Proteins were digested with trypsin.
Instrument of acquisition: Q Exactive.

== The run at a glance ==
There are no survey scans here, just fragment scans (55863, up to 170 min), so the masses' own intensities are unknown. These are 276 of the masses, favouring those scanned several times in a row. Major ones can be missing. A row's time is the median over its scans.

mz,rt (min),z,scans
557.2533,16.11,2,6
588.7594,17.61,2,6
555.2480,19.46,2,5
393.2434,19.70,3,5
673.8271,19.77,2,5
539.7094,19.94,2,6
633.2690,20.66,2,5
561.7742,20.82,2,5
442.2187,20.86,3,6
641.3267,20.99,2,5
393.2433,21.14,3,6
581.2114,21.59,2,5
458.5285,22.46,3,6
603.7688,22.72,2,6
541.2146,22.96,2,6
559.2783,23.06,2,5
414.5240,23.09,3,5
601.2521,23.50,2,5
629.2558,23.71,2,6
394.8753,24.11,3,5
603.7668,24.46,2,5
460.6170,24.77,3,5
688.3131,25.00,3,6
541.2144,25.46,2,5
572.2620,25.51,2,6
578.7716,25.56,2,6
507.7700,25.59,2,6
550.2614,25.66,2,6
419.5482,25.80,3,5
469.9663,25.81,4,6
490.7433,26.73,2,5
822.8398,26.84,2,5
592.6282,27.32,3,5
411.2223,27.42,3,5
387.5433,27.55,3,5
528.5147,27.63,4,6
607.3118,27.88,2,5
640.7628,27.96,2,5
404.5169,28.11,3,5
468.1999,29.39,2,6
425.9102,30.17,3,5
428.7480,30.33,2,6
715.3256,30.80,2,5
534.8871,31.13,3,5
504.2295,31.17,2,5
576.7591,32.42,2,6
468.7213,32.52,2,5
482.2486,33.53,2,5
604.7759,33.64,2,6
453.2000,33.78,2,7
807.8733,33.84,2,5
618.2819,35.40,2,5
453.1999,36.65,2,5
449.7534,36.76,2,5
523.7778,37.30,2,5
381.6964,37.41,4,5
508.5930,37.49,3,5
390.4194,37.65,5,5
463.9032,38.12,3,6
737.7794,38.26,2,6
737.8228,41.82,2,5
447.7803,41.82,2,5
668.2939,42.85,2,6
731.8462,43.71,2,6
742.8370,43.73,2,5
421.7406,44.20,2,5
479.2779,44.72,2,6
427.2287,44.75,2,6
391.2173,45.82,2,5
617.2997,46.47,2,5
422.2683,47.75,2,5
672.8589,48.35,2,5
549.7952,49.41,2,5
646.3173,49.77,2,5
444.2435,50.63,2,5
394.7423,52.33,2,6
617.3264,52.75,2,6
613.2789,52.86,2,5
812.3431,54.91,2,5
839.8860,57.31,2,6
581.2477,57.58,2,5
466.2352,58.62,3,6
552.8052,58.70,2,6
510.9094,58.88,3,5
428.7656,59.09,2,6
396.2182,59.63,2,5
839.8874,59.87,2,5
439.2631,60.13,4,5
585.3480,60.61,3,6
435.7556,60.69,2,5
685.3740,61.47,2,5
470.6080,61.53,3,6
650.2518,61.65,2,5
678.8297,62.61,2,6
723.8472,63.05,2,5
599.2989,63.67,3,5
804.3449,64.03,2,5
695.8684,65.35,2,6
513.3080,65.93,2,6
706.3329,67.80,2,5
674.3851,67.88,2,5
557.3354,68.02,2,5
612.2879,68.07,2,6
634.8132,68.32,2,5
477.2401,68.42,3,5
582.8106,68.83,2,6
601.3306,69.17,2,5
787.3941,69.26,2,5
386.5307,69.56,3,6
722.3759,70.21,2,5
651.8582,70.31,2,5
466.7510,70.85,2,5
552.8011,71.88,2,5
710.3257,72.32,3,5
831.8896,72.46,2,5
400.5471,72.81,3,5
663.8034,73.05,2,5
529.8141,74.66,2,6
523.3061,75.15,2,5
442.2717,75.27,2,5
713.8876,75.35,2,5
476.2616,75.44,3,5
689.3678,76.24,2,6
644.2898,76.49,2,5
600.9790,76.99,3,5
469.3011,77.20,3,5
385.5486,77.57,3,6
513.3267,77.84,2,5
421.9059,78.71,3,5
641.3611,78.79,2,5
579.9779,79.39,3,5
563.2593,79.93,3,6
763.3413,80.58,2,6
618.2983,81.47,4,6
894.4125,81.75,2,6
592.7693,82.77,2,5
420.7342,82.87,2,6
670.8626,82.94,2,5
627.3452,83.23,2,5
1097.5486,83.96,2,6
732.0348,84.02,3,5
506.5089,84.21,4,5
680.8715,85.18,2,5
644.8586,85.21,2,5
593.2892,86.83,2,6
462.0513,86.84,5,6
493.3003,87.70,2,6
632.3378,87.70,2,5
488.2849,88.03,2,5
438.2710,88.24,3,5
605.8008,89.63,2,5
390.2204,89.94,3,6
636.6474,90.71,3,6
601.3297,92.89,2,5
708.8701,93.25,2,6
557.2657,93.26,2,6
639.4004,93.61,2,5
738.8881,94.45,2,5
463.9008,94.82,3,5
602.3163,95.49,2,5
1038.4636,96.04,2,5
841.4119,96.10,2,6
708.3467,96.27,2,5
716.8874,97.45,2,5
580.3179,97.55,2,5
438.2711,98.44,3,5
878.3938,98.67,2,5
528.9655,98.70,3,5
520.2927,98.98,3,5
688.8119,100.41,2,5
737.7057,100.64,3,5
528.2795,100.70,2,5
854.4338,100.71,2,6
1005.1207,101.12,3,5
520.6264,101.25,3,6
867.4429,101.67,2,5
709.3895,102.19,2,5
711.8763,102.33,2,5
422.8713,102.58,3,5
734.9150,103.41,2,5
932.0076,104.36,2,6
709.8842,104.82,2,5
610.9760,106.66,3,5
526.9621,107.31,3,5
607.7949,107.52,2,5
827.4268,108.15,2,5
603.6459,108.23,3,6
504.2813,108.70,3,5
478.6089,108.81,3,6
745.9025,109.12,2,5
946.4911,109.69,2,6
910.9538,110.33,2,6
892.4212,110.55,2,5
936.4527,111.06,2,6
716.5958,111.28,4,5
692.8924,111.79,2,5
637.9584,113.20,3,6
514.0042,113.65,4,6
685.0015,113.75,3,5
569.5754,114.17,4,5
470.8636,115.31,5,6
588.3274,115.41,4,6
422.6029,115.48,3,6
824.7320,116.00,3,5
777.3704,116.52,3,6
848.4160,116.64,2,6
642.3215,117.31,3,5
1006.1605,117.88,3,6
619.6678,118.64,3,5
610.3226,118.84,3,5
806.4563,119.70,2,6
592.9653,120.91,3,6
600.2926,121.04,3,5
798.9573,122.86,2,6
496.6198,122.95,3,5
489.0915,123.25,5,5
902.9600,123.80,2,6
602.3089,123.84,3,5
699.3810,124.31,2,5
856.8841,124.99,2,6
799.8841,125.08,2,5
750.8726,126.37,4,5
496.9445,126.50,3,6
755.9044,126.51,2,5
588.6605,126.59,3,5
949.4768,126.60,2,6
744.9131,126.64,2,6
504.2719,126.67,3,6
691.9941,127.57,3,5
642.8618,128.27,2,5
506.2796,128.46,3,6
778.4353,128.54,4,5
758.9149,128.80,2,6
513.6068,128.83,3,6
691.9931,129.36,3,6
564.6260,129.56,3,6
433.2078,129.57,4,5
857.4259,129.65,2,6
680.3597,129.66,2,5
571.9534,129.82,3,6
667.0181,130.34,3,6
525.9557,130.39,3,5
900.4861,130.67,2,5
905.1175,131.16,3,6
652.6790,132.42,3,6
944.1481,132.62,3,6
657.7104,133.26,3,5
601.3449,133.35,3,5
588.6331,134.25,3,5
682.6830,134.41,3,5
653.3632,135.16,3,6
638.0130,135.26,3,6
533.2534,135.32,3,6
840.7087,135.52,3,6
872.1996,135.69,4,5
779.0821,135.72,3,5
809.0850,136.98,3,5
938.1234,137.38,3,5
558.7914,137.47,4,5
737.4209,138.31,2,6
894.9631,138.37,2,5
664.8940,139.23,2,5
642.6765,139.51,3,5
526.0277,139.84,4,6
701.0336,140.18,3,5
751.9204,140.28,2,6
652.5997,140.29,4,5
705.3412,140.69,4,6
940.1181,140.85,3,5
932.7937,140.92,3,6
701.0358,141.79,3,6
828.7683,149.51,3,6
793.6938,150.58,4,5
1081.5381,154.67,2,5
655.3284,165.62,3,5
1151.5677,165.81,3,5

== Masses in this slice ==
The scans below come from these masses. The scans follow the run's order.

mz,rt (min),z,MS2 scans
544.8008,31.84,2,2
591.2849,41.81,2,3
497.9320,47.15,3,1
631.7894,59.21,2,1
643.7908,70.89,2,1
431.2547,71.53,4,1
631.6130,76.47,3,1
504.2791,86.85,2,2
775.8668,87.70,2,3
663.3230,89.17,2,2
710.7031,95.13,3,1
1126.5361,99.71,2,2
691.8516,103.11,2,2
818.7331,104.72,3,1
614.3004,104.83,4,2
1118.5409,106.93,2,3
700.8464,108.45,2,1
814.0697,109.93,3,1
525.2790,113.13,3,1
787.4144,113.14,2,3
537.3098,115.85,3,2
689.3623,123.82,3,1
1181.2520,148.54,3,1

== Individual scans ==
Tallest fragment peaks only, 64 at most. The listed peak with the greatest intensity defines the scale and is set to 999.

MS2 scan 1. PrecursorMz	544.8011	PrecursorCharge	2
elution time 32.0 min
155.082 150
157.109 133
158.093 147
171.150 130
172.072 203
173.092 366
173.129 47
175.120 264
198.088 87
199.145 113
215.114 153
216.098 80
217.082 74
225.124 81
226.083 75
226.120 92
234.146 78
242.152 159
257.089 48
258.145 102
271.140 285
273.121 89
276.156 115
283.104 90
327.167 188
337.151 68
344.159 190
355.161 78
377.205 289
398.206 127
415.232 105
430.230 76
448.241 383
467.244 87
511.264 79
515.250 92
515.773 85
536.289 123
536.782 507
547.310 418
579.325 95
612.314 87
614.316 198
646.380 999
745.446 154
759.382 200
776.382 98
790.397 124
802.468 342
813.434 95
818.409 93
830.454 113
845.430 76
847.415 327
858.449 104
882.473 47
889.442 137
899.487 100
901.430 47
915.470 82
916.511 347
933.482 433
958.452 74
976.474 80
Possible sequences:
  ATNGVVVATEK (almost certain, 99%)
Peak annotations: 155.082 [b_2-H2O], 171.150 [internal-VV-CO], 172.072 [internal-NG], 173.092 [b_2], 198.088 [internal-TN-H2O], 199.145 [internal-VV], 216.098 [internal-TN], 258.145 [y_2-H2O], 271.140 [internal-NGV], 273.121 [internal-TNG], 276.156 [y_2], 344.159 [b_4], 377.205 [y_3], 430.230 [y_4-H2O], 448.241 [y_4], 536.289 [prec-NH3^2+], 547.310 [y_5], 646.380 [y_6], 745.446 [y_7], 802.468 [y_8], 899.487 [y_9-NH3], 916.511 [y_9]

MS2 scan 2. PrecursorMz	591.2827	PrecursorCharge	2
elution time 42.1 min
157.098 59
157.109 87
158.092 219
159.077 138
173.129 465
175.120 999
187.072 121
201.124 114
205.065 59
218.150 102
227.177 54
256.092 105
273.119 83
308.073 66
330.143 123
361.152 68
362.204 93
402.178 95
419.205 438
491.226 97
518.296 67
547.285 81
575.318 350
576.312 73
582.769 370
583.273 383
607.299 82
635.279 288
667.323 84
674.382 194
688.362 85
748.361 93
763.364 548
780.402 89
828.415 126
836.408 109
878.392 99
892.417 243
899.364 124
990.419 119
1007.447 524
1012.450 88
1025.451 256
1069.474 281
Possible sequences: none found

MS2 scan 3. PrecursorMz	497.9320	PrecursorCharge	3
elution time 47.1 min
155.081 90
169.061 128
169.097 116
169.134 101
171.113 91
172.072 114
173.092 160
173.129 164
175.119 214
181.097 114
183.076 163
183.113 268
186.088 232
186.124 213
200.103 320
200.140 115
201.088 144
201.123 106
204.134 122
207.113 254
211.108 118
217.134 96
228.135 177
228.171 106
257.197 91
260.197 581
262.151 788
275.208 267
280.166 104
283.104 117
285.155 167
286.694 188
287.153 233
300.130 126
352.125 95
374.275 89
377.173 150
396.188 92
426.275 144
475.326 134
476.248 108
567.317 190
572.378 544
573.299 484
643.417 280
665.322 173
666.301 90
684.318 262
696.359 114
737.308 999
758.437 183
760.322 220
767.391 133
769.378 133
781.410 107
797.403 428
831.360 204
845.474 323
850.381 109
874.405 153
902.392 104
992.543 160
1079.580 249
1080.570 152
Possible sequences:
  LNGQSFSDAPTVKK (almost certain, 99%)
Peak annotations: 200.140 [a_2], 211.108 [b_2-NH3], 228.135 [b_2], 257.197 [y_2-H2O], 275.208 [y_2], 285.155 [b_3], 286.694 [y_5^2+], 300.130 [internal-NGQ], 374.275 [y_3], 396.188 [b_4-NH3], 426.275 [internal-PTVK], 475.326 [y_4], 572.378 [y_5], 643.417 [y_6], 758.437 [y_7], 831.360 [b_8-H2O], 845.474 [y_8], 902.392 [b_9-H2O], 992.543 [y_9], 1079.580 [y_10]

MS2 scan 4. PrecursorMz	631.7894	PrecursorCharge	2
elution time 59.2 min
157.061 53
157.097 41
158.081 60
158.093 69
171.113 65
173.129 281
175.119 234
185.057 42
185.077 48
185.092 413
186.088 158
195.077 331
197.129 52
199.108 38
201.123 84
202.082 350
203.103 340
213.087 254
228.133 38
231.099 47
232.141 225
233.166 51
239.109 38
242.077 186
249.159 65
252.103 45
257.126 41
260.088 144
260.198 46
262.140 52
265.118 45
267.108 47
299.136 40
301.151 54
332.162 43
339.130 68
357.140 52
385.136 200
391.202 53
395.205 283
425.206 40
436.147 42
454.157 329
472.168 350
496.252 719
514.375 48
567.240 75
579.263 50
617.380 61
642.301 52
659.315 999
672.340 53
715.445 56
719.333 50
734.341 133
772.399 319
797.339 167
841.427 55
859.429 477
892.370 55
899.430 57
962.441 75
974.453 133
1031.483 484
Possible sequences: none found

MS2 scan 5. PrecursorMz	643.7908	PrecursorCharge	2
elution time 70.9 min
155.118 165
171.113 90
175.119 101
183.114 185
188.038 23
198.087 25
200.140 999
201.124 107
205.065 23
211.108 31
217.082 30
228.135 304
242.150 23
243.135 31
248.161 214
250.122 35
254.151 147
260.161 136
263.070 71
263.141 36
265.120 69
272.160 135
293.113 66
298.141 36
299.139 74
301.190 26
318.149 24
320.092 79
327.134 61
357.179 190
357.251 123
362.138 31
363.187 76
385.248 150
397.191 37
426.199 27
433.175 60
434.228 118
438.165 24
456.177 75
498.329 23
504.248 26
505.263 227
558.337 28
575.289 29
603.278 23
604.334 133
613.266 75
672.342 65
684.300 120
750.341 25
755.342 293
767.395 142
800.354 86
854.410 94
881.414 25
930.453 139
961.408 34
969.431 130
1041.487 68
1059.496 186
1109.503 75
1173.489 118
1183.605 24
Possible sequences:
  IGM(+15.99)DVAASEFCK (almost certain, 99%)
Peak annotations: 171.113 [b_2], 250.122 [y_2], 254.151 [b_3-CH4SO], 318.149 [b_3], 397.191 [y_3], 433.175 [b_4], 575.289 [a_6], 603.278 [b_6], 613.266 [y_5], 684.300 [y_6], 755.342 [y_7], 854.410 [y_8], 969.431 [y_9], 1173.489 [y_11]

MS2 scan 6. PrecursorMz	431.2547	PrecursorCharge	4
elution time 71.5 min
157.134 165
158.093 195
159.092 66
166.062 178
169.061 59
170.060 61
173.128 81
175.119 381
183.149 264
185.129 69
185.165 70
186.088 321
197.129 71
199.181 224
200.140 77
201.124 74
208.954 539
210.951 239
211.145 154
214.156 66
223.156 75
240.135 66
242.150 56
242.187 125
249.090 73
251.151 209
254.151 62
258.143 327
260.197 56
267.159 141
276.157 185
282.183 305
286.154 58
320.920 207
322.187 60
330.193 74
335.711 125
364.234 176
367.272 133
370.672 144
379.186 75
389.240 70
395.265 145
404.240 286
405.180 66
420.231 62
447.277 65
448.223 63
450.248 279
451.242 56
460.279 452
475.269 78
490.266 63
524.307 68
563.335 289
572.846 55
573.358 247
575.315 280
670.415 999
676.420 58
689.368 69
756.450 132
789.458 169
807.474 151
Possible sequences:
  IKM(+15.99)TAQLIHPIAIEK (almost certain, 99%)
Peak annotations: 242.187 [b_2], 258.143 [y_2-H2O], 276.157 [y_2], 282.183 [internal-PIA], 335.711 [y_6^2+], 364.234 [internal-LIH], 389.240 [y_3], 395.265 [internal-PIAI], 404.240 [y_7^2+], 448.223 [internal-KM(+15.99)TA], 460.279 [y_4], 490.266 [b_4], 524.307 [internal-PIAIE], 572.846 [y_10-NH3^2+], 573.358 [y_5], 670.415 [y_6], 689.368 [b_6], 789.458 [y_7-H2O], 807.474 [y_7]

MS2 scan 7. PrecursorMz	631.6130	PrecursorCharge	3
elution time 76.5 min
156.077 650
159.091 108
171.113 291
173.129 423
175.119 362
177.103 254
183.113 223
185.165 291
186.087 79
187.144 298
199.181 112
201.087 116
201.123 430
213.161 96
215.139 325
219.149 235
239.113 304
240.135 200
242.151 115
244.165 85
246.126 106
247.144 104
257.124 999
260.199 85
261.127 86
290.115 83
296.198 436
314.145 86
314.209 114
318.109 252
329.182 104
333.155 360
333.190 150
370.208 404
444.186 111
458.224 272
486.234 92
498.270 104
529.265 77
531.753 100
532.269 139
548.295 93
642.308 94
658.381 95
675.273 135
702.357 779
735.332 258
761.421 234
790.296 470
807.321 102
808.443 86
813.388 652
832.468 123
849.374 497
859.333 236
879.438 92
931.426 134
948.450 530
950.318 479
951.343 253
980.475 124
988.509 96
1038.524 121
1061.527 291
Possible sequences:
  KEAEGC(+57.02)DC(+57.02)LQGFQITH (almost certain, 99%)
Peak annotations: 156.077 [y_1], 239.113 [y_2-H2O], 240.135 [b_2-H2O], 257.124 [y_2], 329.182 [b_3], 333.155 [internal-QGF], 370.208 [y_3], 458.224 [b_4], 498.270 [y_4], 675.273 [b_6], 702.357 [y_6], 790.296 [b_7], 813.388 [y_7-NH3]

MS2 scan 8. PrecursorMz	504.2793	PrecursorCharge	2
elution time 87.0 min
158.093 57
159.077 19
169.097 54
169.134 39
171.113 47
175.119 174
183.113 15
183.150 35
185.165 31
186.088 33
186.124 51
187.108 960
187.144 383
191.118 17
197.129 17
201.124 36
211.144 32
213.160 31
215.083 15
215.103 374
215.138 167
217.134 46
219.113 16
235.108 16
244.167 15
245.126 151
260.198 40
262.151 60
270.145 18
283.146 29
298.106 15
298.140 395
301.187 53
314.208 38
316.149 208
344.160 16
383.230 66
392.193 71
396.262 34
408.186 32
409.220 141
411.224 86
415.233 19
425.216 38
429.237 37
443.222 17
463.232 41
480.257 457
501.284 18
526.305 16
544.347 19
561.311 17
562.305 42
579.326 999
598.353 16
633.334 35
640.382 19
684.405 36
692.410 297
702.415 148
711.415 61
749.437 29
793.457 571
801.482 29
Possible sequences:
  DVTIVAFSR (almost certain, 99%)
Peak annotations: 158.093 [y_1-NH3], 171.113 [internal-VA], 175.119 [y_1], 183.113 [internal-VT-H2O], 185.165 [internal-IV-CO], 187.108 [a_2], 187.144 [internal-TI-CO], 191.118 [internal-AF-CO], 197.129 [internal-TI-H2O], 201.124 [internal-VT], 213.160 [internal-IV], 215.103 [b_2], 215.138 [internal-TI], 219.113 [internal-AF], 235.108 [internal-FS], 245.126 [y_2-NH3], 262.151 [y_2], 298.140 [b_3-H2O], 314.208 [internal-VTI], 316.149 [b_3], 392.193 [y_3-NH3], 409.220 [y_3], 411.224 [b_4-H2O], 429.237 [b_4], 463.232 [y_4-NH3], 480.257 [y_4], 561.311 [y_5-H2O], 562.305 [y_5-NH3], 579.326 [y_5], 692.410 [y_6], 793.457 [y_7]

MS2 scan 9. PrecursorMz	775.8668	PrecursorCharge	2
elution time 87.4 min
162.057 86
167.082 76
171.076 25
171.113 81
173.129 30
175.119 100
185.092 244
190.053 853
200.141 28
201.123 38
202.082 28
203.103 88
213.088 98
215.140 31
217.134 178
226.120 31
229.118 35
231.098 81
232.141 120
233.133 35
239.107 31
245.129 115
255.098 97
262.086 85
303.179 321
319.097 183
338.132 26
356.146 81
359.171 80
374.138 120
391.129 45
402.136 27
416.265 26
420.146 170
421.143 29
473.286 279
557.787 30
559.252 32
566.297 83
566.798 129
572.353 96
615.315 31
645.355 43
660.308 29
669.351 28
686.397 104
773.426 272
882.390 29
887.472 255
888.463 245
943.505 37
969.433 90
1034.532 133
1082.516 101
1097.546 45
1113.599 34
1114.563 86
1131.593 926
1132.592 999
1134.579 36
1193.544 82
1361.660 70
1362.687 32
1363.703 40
Possible sequences:
  (+42.01)-M(+15.99)ETPFNSNVGIAGR (almost certain, 99%)
Peak annotations: 162.057 [a_1], 171.113 [internal-GI], 175.119 [y_1], 190.053 [b_1], 202.082 [internal-NS], 203.103 [internal-ET-CO], 213.088 [internal-ET-H2O], 217.134 [internal-PF-CO], 231.098 [internal-ET], 232.141 [y_2], 245.129 [internal-PF], 255.098 [b_2-CH4SO], 303.179 [y_3], 319.097 [b_2], 356.146 [b_3-CH4SO], 359.171 [internal-PFN], 402.136 [b_3-H2O], 416.265 [y_4], 420.146 [b_3], 473.286 [y_5], 557.787 [y_11-NH3^2+], 566.297 [y_11^2+], 572.353 [y_6], 686.397 [y_7], 773.426 [y_8], 887.472 [y_9], 1034.532 [y_10], 1114.563 [y_11-NH3], 1131.593 [y_11], 1132.592 [y_11 isotope]

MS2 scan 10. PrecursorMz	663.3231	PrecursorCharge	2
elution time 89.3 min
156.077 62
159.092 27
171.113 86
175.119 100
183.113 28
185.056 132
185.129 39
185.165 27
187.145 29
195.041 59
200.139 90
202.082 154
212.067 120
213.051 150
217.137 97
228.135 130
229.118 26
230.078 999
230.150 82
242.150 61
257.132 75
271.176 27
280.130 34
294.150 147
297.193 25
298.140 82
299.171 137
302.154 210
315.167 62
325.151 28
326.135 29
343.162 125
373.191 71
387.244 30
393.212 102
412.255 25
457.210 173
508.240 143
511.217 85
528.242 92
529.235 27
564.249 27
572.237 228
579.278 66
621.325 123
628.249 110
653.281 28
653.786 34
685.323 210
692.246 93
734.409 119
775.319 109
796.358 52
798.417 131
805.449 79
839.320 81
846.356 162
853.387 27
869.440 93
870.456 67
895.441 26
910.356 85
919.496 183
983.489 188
Possible sequences: none found

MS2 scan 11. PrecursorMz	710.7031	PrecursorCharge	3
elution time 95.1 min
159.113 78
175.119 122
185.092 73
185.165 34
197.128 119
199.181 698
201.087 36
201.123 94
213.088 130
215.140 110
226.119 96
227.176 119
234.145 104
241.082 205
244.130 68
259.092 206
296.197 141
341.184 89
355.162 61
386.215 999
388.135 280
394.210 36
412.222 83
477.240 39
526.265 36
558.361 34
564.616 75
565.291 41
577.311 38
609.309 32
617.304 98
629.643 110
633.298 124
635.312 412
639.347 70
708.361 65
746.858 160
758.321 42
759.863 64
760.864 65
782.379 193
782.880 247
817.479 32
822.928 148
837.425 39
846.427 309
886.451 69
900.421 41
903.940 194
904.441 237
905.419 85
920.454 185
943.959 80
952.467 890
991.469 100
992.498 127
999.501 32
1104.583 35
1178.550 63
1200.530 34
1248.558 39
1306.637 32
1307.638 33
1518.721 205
Possible sequences:
  LIPDKANLGFRFPC(+57.02)DGPGR (almost certain, 99%)
Peak annotations: 175.119 [y_1], 185.092 [internal-PD-CO], 199.181 [a_2], 213.088 [internal-PD], 227.176 [b_2], 244.130 [internal-DK], 341.184 [internal-PDK], 386.215 [y_4], 412.222 [internal-PDKA], 526.265 [internal-PDKAN], 633.298 [y_11^2+], 635.312 [y_17^3+], 639.347 [internal-PDKANL], 746.858 [y_13^2+], 758.321 [y_7], 782.379 [y_14^2+], 782.880 [y_14^2+ isotope], 837.425 [y_15-H2O^2+], 846.427 [y_15^2+], 903.940 [y_16^2+], 904.441 [y_16^2+ isotope], 943.959 [y_17-NH3^2+], 952.467 [y_17^2+], 1248.558 [y_11-NH3]

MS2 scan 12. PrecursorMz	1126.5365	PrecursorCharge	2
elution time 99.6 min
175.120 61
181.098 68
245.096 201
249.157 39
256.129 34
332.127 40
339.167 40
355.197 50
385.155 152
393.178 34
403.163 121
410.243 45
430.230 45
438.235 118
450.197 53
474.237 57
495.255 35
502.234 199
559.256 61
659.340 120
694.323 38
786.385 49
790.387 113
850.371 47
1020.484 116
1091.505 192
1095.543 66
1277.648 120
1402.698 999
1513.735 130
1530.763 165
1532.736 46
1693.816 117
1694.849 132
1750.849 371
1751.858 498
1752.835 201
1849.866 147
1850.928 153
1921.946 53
Possible sequences:
  M(+15.99)PSAVGYQPTLATEMGGLQER (almost certain, 99%)
Peak annotations: 175.120 [y_1], 181.098 [b_2-CH4SO], 245.096 [b_2], 256.129 [internal-PSA], 332.127 [b_3], 339.167 [b_4-CH4SO], 355.197 [internal-PSAV], 385.155 [b_4-H2O], 403.163 [b_4], 438.235 [b_5-CH4SO], 474.237 [a_5], 495.255 [b_6-CH4SO], 502.234 [b_5], 559.256 [b_6], 659.340 [y_6], 790.387 [y_7], 850.371 [b_8], 1020.484 [y_9], 1091.505 [y_10], 1402.698 [y_13], 1513.735 [y_14-NH3], 1530.763 [y_14], 1693.816 [y_15], 1750.849 [y_16], 1751.858 [y_16 isotope]

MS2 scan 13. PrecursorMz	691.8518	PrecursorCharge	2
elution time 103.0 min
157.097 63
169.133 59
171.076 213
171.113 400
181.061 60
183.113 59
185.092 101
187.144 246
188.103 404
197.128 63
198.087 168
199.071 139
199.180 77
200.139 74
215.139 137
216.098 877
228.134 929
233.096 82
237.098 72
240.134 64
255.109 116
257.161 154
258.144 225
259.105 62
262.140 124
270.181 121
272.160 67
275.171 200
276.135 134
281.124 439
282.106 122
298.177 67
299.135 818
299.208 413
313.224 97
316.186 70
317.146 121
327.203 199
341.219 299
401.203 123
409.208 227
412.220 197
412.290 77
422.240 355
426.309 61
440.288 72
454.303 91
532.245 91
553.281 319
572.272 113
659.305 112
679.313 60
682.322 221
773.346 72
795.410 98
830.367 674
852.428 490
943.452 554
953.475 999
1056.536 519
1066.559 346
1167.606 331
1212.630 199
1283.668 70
Possible sequences:
  NTTITGLEMFQK (almost certain, 99%)
Peak annotations: 171.113 [internal-GL], 187.144 [internal-TI-CO], 188.103 [a_2], 197.128 [internal-TI-H2O], 198.087 [b_2-H2O], 199.071 [b_2-NH3], 215.139 [internal-TI], 216.098 [b_2], 257.161 [y_2-H2O], 258.144 [y_2-NH3], 272.160 [internal-ITG], 275.171 [y_2], 276.135 [internal-FQ], 298.177 [internal-TTI-H2O], 299.135 [b_3-H2O], 316.186 [internal-TTI], 317.146 [b_3], 401.203 [internal-TGLE], 412.220 [b_4-H2O], 422.240 [y_3], 553.281 [y_4], 682.322 [y_5], 795.410 [y_6], 852.428 [y_7], 943.452 [b_9-H2O], 953.475 [y_8], 1066.559 [y_9], 1167.606 [y_10]

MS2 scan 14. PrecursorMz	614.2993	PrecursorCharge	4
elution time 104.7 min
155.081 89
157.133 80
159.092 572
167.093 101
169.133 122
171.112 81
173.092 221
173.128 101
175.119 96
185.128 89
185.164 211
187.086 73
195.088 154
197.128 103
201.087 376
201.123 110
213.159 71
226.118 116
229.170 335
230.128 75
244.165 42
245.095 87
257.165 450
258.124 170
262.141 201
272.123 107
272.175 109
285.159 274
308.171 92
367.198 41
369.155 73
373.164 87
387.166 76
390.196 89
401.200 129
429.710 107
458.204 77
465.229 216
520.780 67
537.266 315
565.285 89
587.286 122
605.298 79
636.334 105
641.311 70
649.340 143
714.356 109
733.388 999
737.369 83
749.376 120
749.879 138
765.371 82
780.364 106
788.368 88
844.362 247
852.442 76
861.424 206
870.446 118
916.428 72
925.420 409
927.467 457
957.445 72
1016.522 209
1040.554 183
Possible sequences:
  AGPM(+15.99)NKGDGIAEAWLGHPVFQDK (almost certain, 99%)
Peak annotations: 155.081 [internal-GP], 157.133 [internal-IA-CO], 159.092 [imm W], 167.093 [internal-GH-CO], 169.133 [internal-PV-CO], 171.112 [internal-GI], 173.092 [internal-AE-CO], 185.128 [internal-IA], 195.088 [internal-GH], 197.128 [internal-PV], 201.087 [internal-AE], 226.118 [b_3], 230.128 [internal-AW-CO], 245.095 [internal-PM(+15.99)], 258.124 [internal-AW], 262.141 [y_2], 272.123 [internal-AEA], 308.171 [internal-LGH], 367.198 [y_6^2+], 369.155 [internal-EAW-H2O], 387.166 [internal-EAW], 390.196 [y_3], 458.204 [internal-AEAW], 520.780 [y_9^2+], 537.266 [y_4], 587.286 [internal-PVFQD], 636.334 [y_5], 649.340 [y_11^2+], 733.388 [y_6], 749.376 [y_13^2+], 749.879 [y_13^2+ isotope], 780.364 [b_9-CH4SO], 844.362 [b_9], 852.442 [y_7-H2O], 870.446 [y_7], 927.467 [y_8], 957.445 [b_10], 1040.554 [y_9]

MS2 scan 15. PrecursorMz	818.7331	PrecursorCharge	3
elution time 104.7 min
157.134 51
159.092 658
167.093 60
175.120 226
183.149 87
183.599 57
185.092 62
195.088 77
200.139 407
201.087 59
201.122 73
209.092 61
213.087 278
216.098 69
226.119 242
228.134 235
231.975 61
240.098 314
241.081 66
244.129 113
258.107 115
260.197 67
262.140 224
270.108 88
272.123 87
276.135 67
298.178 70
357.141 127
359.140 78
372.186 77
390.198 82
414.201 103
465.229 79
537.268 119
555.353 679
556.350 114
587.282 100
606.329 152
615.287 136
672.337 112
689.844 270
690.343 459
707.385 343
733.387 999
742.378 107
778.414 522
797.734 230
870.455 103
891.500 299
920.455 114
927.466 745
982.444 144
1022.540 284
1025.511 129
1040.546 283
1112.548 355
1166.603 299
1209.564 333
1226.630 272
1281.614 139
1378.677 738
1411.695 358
The same neutral mass as scan 14, at another charge and at about the same time. Recurring here: that scan's b_3, y_2, y_3, y_4, y_6, y_7, y_8 and y_9.
Possible sequences:
  AGPM(+15.99)NKGDGIAEAWLGHPVFQDK (highly likely, 90%)
Peak annotations: 159.092 [imm W], 226.119 [b_3], 244.129 [y_2-H2O], 262.140 [y_2], 272.123 [internal-AEA], 359.140 [internal-PM(+15.99)N], 372.186 [y_3-H2O], 390.198 [y_3], 537.268 [y_4], 587.282 [internal-PVFQD], 615.287 [b_6], 733.387 [y_6], 870.455 [y_7], 920.455 [y_17^2+], 927.466 [y_8], 1022.540 [y_9-H2O], 1040.546 [y_9], 1226.630 [y_10]

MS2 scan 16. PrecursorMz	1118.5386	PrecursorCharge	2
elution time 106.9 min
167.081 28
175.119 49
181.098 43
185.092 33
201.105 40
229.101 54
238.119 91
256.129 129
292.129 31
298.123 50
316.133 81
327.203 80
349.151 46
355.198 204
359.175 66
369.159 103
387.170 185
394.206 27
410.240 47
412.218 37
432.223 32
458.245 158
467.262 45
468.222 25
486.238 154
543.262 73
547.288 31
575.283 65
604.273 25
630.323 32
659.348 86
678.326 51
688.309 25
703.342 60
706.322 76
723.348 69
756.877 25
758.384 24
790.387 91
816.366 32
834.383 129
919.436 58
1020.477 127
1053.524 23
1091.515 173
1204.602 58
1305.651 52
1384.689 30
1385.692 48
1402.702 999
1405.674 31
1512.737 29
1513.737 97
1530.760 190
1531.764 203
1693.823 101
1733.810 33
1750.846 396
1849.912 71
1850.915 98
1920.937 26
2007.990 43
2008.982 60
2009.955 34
Against scan 12, the neutral mass is about 16.00 Da lighter. The peaks in common include scan 12's y_6, y_7, y_9, y_10, y_13, y_14, y_15 and y_16. Moved by the same mass: that scan's b_2 to 229.101, b_3 to 316.133, b_4 to 387.170, b_5 to 486.238, b_6 to 543.262.
Possible sequences:
  MPSAVGYQPTLATEMGGLQER (almost certain, 99%)
Peak annotations: 167.081 [internal-PS-H2O], 175.119 [y_1], 185.092 [internal-PS], 201.105 [a_2], 229.101 [b_2], 238.119 [internal-PSA-H2O], 256.129 [internal-PSA], 292.129 [internal-YQ], 298.123 [b_3-H2O], 316.133 [b_3], 349.151 [internal-GYQ], 355.198 [internal-PSAV], 359.175 [a_4], 369.159 [b_4-H2O], 387.170 [b_4], 412.218 [internal-PSAVG], 432.223 [y_3], 458.245 [a_5], 486.238 [b_5], 543.262 [b_6], 575.283 [internal-PSAVGY], 659.348 [y_6], 678.326 [a_7], 688.309 [b_7-H2O], 706.322 [b_7], 756.877 [y_14-H2O^2+], 790.387 [y_7], 816.366 [b_8-H2O], 834.383 [b_8], 919.436 [y_8], 1020.477 [y_9], 1091.515 [y_10], 1204.602 [y_11], 1305.651 [y_12], 1384.689 [y_13-H2O], 1385.692 [y_13-H2O isotope], 1402.702 [y_13], 1512.737 [y_14-H2O], 1513.737 [y_14-NH3], 1530.760 [y_14], 1531.764 [y_14 isotope], 1693.823 [y_15], 1733.810 [y_16-NH3], 1750.846 [y_16], 1849.912 [y_17], 1850.915 [y_17 isotope], 1920.937 [y_18], 2007.990 [y_19], 2008.982 [y_19 isotope]

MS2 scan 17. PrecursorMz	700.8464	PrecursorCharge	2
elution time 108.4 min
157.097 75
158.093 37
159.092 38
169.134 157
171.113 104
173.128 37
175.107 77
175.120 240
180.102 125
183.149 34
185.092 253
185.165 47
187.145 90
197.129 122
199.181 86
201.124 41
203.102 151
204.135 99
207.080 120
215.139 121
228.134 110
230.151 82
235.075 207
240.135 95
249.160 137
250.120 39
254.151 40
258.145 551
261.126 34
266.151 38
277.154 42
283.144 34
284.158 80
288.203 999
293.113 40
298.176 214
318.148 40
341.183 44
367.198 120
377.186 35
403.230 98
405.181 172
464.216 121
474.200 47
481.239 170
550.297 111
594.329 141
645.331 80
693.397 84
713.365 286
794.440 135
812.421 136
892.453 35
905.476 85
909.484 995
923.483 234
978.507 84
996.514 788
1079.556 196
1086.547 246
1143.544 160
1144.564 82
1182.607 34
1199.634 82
Possible sequences:
  SGIM(+15.99)SPVYFDLR (almost certain, 99%)
Peak annotations: 157.097 [internal-SP-CO], 158.093 [y_1-NH3], 169.134 [internal-PV-CO], 171.113 [internal-GI], 175.120 [y_1], 185.092 [internal-SP], 197.129 [internal-PV], 207.080 [internal-M(+15.99)S-CO], 230.151 [a_3], 235.075 [internal-M(+15.99)S], 240.135 [b_3-H2O], 258.145 [b_3], 261.126 [internal-IM(+15.99)], 266.151 [internal-SPV-H2O], 284.158 [internal-SPV], 288.203 [y_2], 318.148 [internal-GIM(+15.99)], 341.183 [b_4-CH4SO], 377.186 [a_4], 403.230 [y_3], 405.181 [b_4], 474.200 [b_5-H2O], 550.297 [y_4], 713.365 [y_5], 892.453 [y_7-NH3], 909.484 [y_7], 978.507 [y_8-H2O], 996.514 [y_8], 1079.556 [y_9-CH4SO], 1143.544 [y_9]

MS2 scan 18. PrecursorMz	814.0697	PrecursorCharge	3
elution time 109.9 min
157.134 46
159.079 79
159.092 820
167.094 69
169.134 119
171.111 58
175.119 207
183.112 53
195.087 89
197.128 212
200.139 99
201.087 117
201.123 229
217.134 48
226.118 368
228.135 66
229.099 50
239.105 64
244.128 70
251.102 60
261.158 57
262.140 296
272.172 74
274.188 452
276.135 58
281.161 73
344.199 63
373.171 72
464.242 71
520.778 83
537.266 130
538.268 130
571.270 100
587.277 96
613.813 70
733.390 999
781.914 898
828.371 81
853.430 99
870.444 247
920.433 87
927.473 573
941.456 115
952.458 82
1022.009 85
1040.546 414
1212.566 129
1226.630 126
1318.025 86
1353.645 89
Possible sequences:
  AGPMNKGDGIAEAWLGHPVFQDK with an M+2 precursor (almost certain, 99%)
Peak annotations: 159.092 [imm W], 167.094 [internal-GH-CO], 169.134 [internal-PV-CO], 171.111 [internal-GI], 195.087 [internal-GH], 197.128 [internal-PV], 201.087 [internal-AE], 226.118 [b_3], 229.099 [internal-PM], 244.128 [y_2-H2O], 262.140 [y_2], 276.135 [internal-FQ], 344.199 [internal-PVF], 373.171 [y_3-NH3], 464.242 [y_8^2+], 520.778 [y_9^2+], 537.266 [y_4], 538.268 [y_4 isotope], 571.270 [b_12^2+], 613.813 [y_10^2+], 733.390 [y_6], 828.371 [b_9], 853.430 [y_7-NH3], 870.444 [y_7], 927.473 [y_8], 941.456 [b_10], 1040.546 [y_9], 1212.566 [b_13], 1226.630 [y_10]

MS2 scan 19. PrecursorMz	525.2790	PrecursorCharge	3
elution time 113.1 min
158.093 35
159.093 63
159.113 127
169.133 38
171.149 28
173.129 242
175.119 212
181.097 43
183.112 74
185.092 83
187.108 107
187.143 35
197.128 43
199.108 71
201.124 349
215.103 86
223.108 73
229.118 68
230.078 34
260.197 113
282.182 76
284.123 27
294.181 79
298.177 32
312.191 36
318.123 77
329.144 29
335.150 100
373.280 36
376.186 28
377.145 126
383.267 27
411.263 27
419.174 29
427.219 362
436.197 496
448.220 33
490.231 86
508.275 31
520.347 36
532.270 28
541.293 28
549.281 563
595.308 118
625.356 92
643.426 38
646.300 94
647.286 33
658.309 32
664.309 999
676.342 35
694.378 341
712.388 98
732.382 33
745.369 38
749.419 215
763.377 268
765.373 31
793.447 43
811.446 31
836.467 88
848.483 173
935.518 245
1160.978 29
Possible sequences:
  VPTIDVSVVDLTC(+57.02)R (almost certain, 99%)
Peak annotations: 158.093 [y_1-NH3], 159.113 [internal-VS-CO], 169.133 [a_2], 175.119 [y_1], 181.097 [internal-PT-H2O], 187.108 [internal-VS], 197.128 [b_2], 199.108 [internal-PT], 201.124 [internal-ID-CO], 215.103 [internal-DV], 229.118 [internal-ID], 294.181 [internal-PTI-H2O], 298.177 [b_3], 312.191 [internal-PTI], 318.123 [y_2-NH3], 335.150 [y_2], 383.267 [a_4], 411.263 [b_4], 419.174 [y_3-NH3], 427.219 [internal-PTID], 436.197 [y_3], 508.275 [b_5-H2O], 549.281 [y_4], 625.356 [b_6], 646.300 [y_5-H2O], 647.286 [y_5-NH3], 664.309 [y_5], 694.378 [b_7-H2O], 712.388 [b_7], 745.369 [y_6-H2O], 763.377 [y_6], 793.447 [b_8-H2O]

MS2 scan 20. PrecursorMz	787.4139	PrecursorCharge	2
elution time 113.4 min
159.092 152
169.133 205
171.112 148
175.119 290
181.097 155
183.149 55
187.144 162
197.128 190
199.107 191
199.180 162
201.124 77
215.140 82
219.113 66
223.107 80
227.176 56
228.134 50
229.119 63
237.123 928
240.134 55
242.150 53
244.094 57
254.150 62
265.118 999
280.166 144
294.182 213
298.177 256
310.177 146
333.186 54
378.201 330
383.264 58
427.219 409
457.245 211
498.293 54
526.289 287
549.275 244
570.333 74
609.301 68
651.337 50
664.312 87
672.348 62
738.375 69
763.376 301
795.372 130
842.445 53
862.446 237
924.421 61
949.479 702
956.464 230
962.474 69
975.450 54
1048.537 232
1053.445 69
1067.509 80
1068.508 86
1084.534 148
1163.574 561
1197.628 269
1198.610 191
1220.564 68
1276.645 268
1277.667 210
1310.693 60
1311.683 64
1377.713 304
The same neutral mass as scan 19, in a different charge state and at about the same time. Recurring here: that scan's b_2, b_3, y_1, y_4, y_5 and y_6.
Possible sequences:
  VPTIDVSVVDLTC(+57.02)R (almost certain, 99%)
Peak annotations: 169.133 [a_2], 175.119 [y_1], 197.128 [b_2], 280.166 [b_3-H2O], 298.177 [b_3], 427.219 [internal-PTID], 498.293 [a_5], 526.289 [b_5], 549.275 [y_4], 664.312 [y_5], 763.376 [y_6], 862.446 [y_7], 949.479 [y_8], 1048.537 [y_9], 1163.574 [y_10], 1276.645 [y_11], 1377.713 [y_12]

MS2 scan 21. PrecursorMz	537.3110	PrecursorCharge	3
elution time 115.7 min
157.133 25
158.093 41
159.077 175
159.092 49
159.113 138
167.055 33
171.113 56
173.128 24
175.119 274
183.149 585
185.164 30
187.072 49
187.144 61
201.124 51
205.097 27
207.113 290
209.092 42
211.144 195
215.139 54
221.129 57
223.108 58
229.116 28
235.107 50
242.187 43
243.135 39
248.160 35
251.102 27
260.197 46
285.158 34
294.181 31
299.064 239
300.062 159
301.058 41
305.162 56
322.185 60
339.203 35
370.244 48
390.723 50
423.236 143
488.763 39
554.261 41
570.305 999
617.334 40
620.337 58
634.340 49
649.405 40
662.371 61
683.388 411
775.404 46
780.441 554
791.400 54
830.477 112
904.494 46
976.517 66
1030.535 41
Possible sequences:
  IKQPISYPIFTFR (highly likely, 90%)
Peak annotations: 158.093 [y_1-NH3], 173.128 [internal-IS-CO], 175.119 [y_1], 183.149 [internal-PI-CO], 201.124 [internal-IS], 211.144 [internal-PI], 223.108 [internal-SY-CO], 242.187 [b_2], 251.102 [internal-SY], 305.162 [y_2-NH3], 322.185 [y_2], 339.203 [internal-QPI], 370.244 [b_3], 390.723 [y_6^2+], 423.236 [y_3], 570.305 [y_4], 649.405 [b_6-H2O], 683.388 [y_5], 780.441 [y_6], 830.477 [b_7], 1030.535 [y_8]

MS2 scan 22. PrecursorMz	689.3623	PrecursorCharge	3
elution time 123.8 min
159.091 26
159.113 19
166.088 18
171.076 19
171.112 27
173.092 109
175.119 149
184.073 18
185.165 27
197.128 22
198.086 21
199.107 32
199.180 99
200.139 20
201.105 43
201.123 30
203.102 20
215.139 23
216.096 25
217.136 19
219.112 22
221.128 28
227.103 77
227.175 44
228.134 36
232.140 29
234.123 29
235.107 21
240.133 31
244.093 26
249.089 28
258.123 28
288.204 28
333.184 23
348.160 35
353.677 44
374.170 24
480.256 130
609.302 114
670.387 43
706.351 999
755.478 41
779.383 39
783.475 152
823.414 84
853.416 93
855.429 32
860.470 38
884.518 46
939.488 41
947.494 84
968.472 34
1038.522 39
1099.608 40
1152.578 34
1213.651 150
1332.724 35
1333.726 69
Possible sequences:
  TALDRLLTTNNFPEFTGR (almost certain, 99%)
Peak annotations: 173.092 [b_2], 175.119 [y_1], 197.128 [internal-LT-H2O], 198.086 [internal-TN-H2O], 199.107 [internal-PE-CO], 199.180 [internal-LL-CO], 203.102 [internal-TT], 215.139 [internal-LT], 216.096 [internal-TN], 227.103 [internal-PE], 227.175 [internal-LL], 232.140 [y_2], 333.184 [y_3], 353.677 [y_6^2+], 374.170 [internal-FPE], 480.256 [y_4], 609.302 [y_5], 670.387 [b_6], 706.351 [y_6], 755.478 [a_7], 783.475 [b_7], 853.416 [y_7], 884.518 [b_8], 947.494 [y_16^2+], 1099.608 [b_10], 1213.651 [b_11]

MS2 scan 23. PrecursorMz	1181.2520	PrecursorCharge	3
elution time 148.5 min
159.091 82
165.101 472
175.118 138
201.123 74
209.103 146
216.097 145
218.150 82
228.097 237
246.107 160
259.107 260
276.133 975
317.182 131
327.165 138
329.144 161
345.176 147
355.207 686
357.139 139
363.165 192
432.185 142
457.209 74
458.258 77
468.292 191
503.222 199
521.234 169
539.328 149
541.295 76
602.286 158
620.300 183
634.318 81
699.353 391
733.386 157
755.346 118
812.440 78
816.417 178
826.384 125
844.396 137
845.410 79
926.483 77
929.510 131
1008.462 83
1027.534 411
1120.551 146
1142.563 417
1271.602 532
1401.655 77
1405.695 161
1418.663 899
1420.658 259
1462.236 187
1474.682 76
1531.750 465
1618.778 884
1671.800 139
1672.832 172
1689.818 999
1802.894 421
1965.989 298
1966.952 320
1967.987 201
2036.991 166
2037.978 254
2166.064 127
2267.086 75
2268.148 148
Possible sequences:
  FQTSAIMALQEASEAYLVGLFEDTNLC(+57.02)AIHAK (highly likely, 90%)
Peak annotations: 201.123 [y_2-NH3], 209.103 [internal-HA], 216.097 [internal-TN], 218.150 [y_2], 259.107 [b_2-NH3], 276.133 [b_2], 329.144 [internal-QEA], 355.207 [y_3], 468.292 [y_4], 539.328 [y_5], 699.353 [y_6], 812.440 [y_7], 926.483 [y_8], 1027.534 [y_9], 1142.563 [y_10], 1271.602 [y_11], 1401.655 [y_12-NH3], 1418.663 [y_12], 1531.750 [y_13], 1689.818 [b_31-NH3^2+]

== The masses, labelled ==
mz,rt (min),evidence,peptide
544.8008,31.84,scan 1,ATNGVVVATEK
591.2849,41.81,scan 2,unknown
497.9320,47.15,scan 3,LNGQSFSDAPTVKK
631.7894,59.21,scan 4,unknown
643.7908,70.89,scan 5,IGM(+15.99)DVAASEFCK
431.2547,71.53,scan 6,IKM(+15.99)TAQLIHPIAIEK
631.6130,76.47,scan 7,KEAEGC(+57.02)DC(+57.02)LQGFQITH
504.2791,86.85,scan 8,DVTIVAFSR
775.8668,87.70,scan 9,(+42.01)-M(+15.99)ETPFNSNVGIAGR
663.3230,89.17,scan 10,unknown
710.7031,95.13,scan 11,LIPDKANLGFRFPC(+57.02)DGPGR
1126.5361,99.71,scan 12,M(+15.99)PSAVGYQPTLATEMGGLQER
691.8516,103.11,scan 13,NTTITGLEMFQK
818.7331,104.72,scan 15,AGPM(+15.99)NKGDGIAEAWLGHPVFQDK
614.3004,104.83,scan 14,AGPM(+15.99)NKGDGIAEAWLGHPVFQDK
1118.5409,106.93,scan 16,MPSAVGYQPTLATEMGGLQER
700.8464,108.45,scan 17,SGIM(+15.99)SPVYFDLR
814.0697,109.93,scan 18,AGPMNKGDGIAEAWLGHPVFQDK with an M+2 precursor
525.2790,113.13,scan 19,VPTIDVSVVDLTC(+57.02)R
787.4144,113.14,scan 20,VPTIDVSVVDLTC(+57.02)R
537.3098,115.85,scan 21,IKQPISYPIFTFR
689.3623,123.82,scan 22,TALDRLLTTNNFPEFTGR
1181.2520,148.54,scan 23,FQTSAIMALQEASEAYLVGLFEDTNLC(+57.02)AIHAK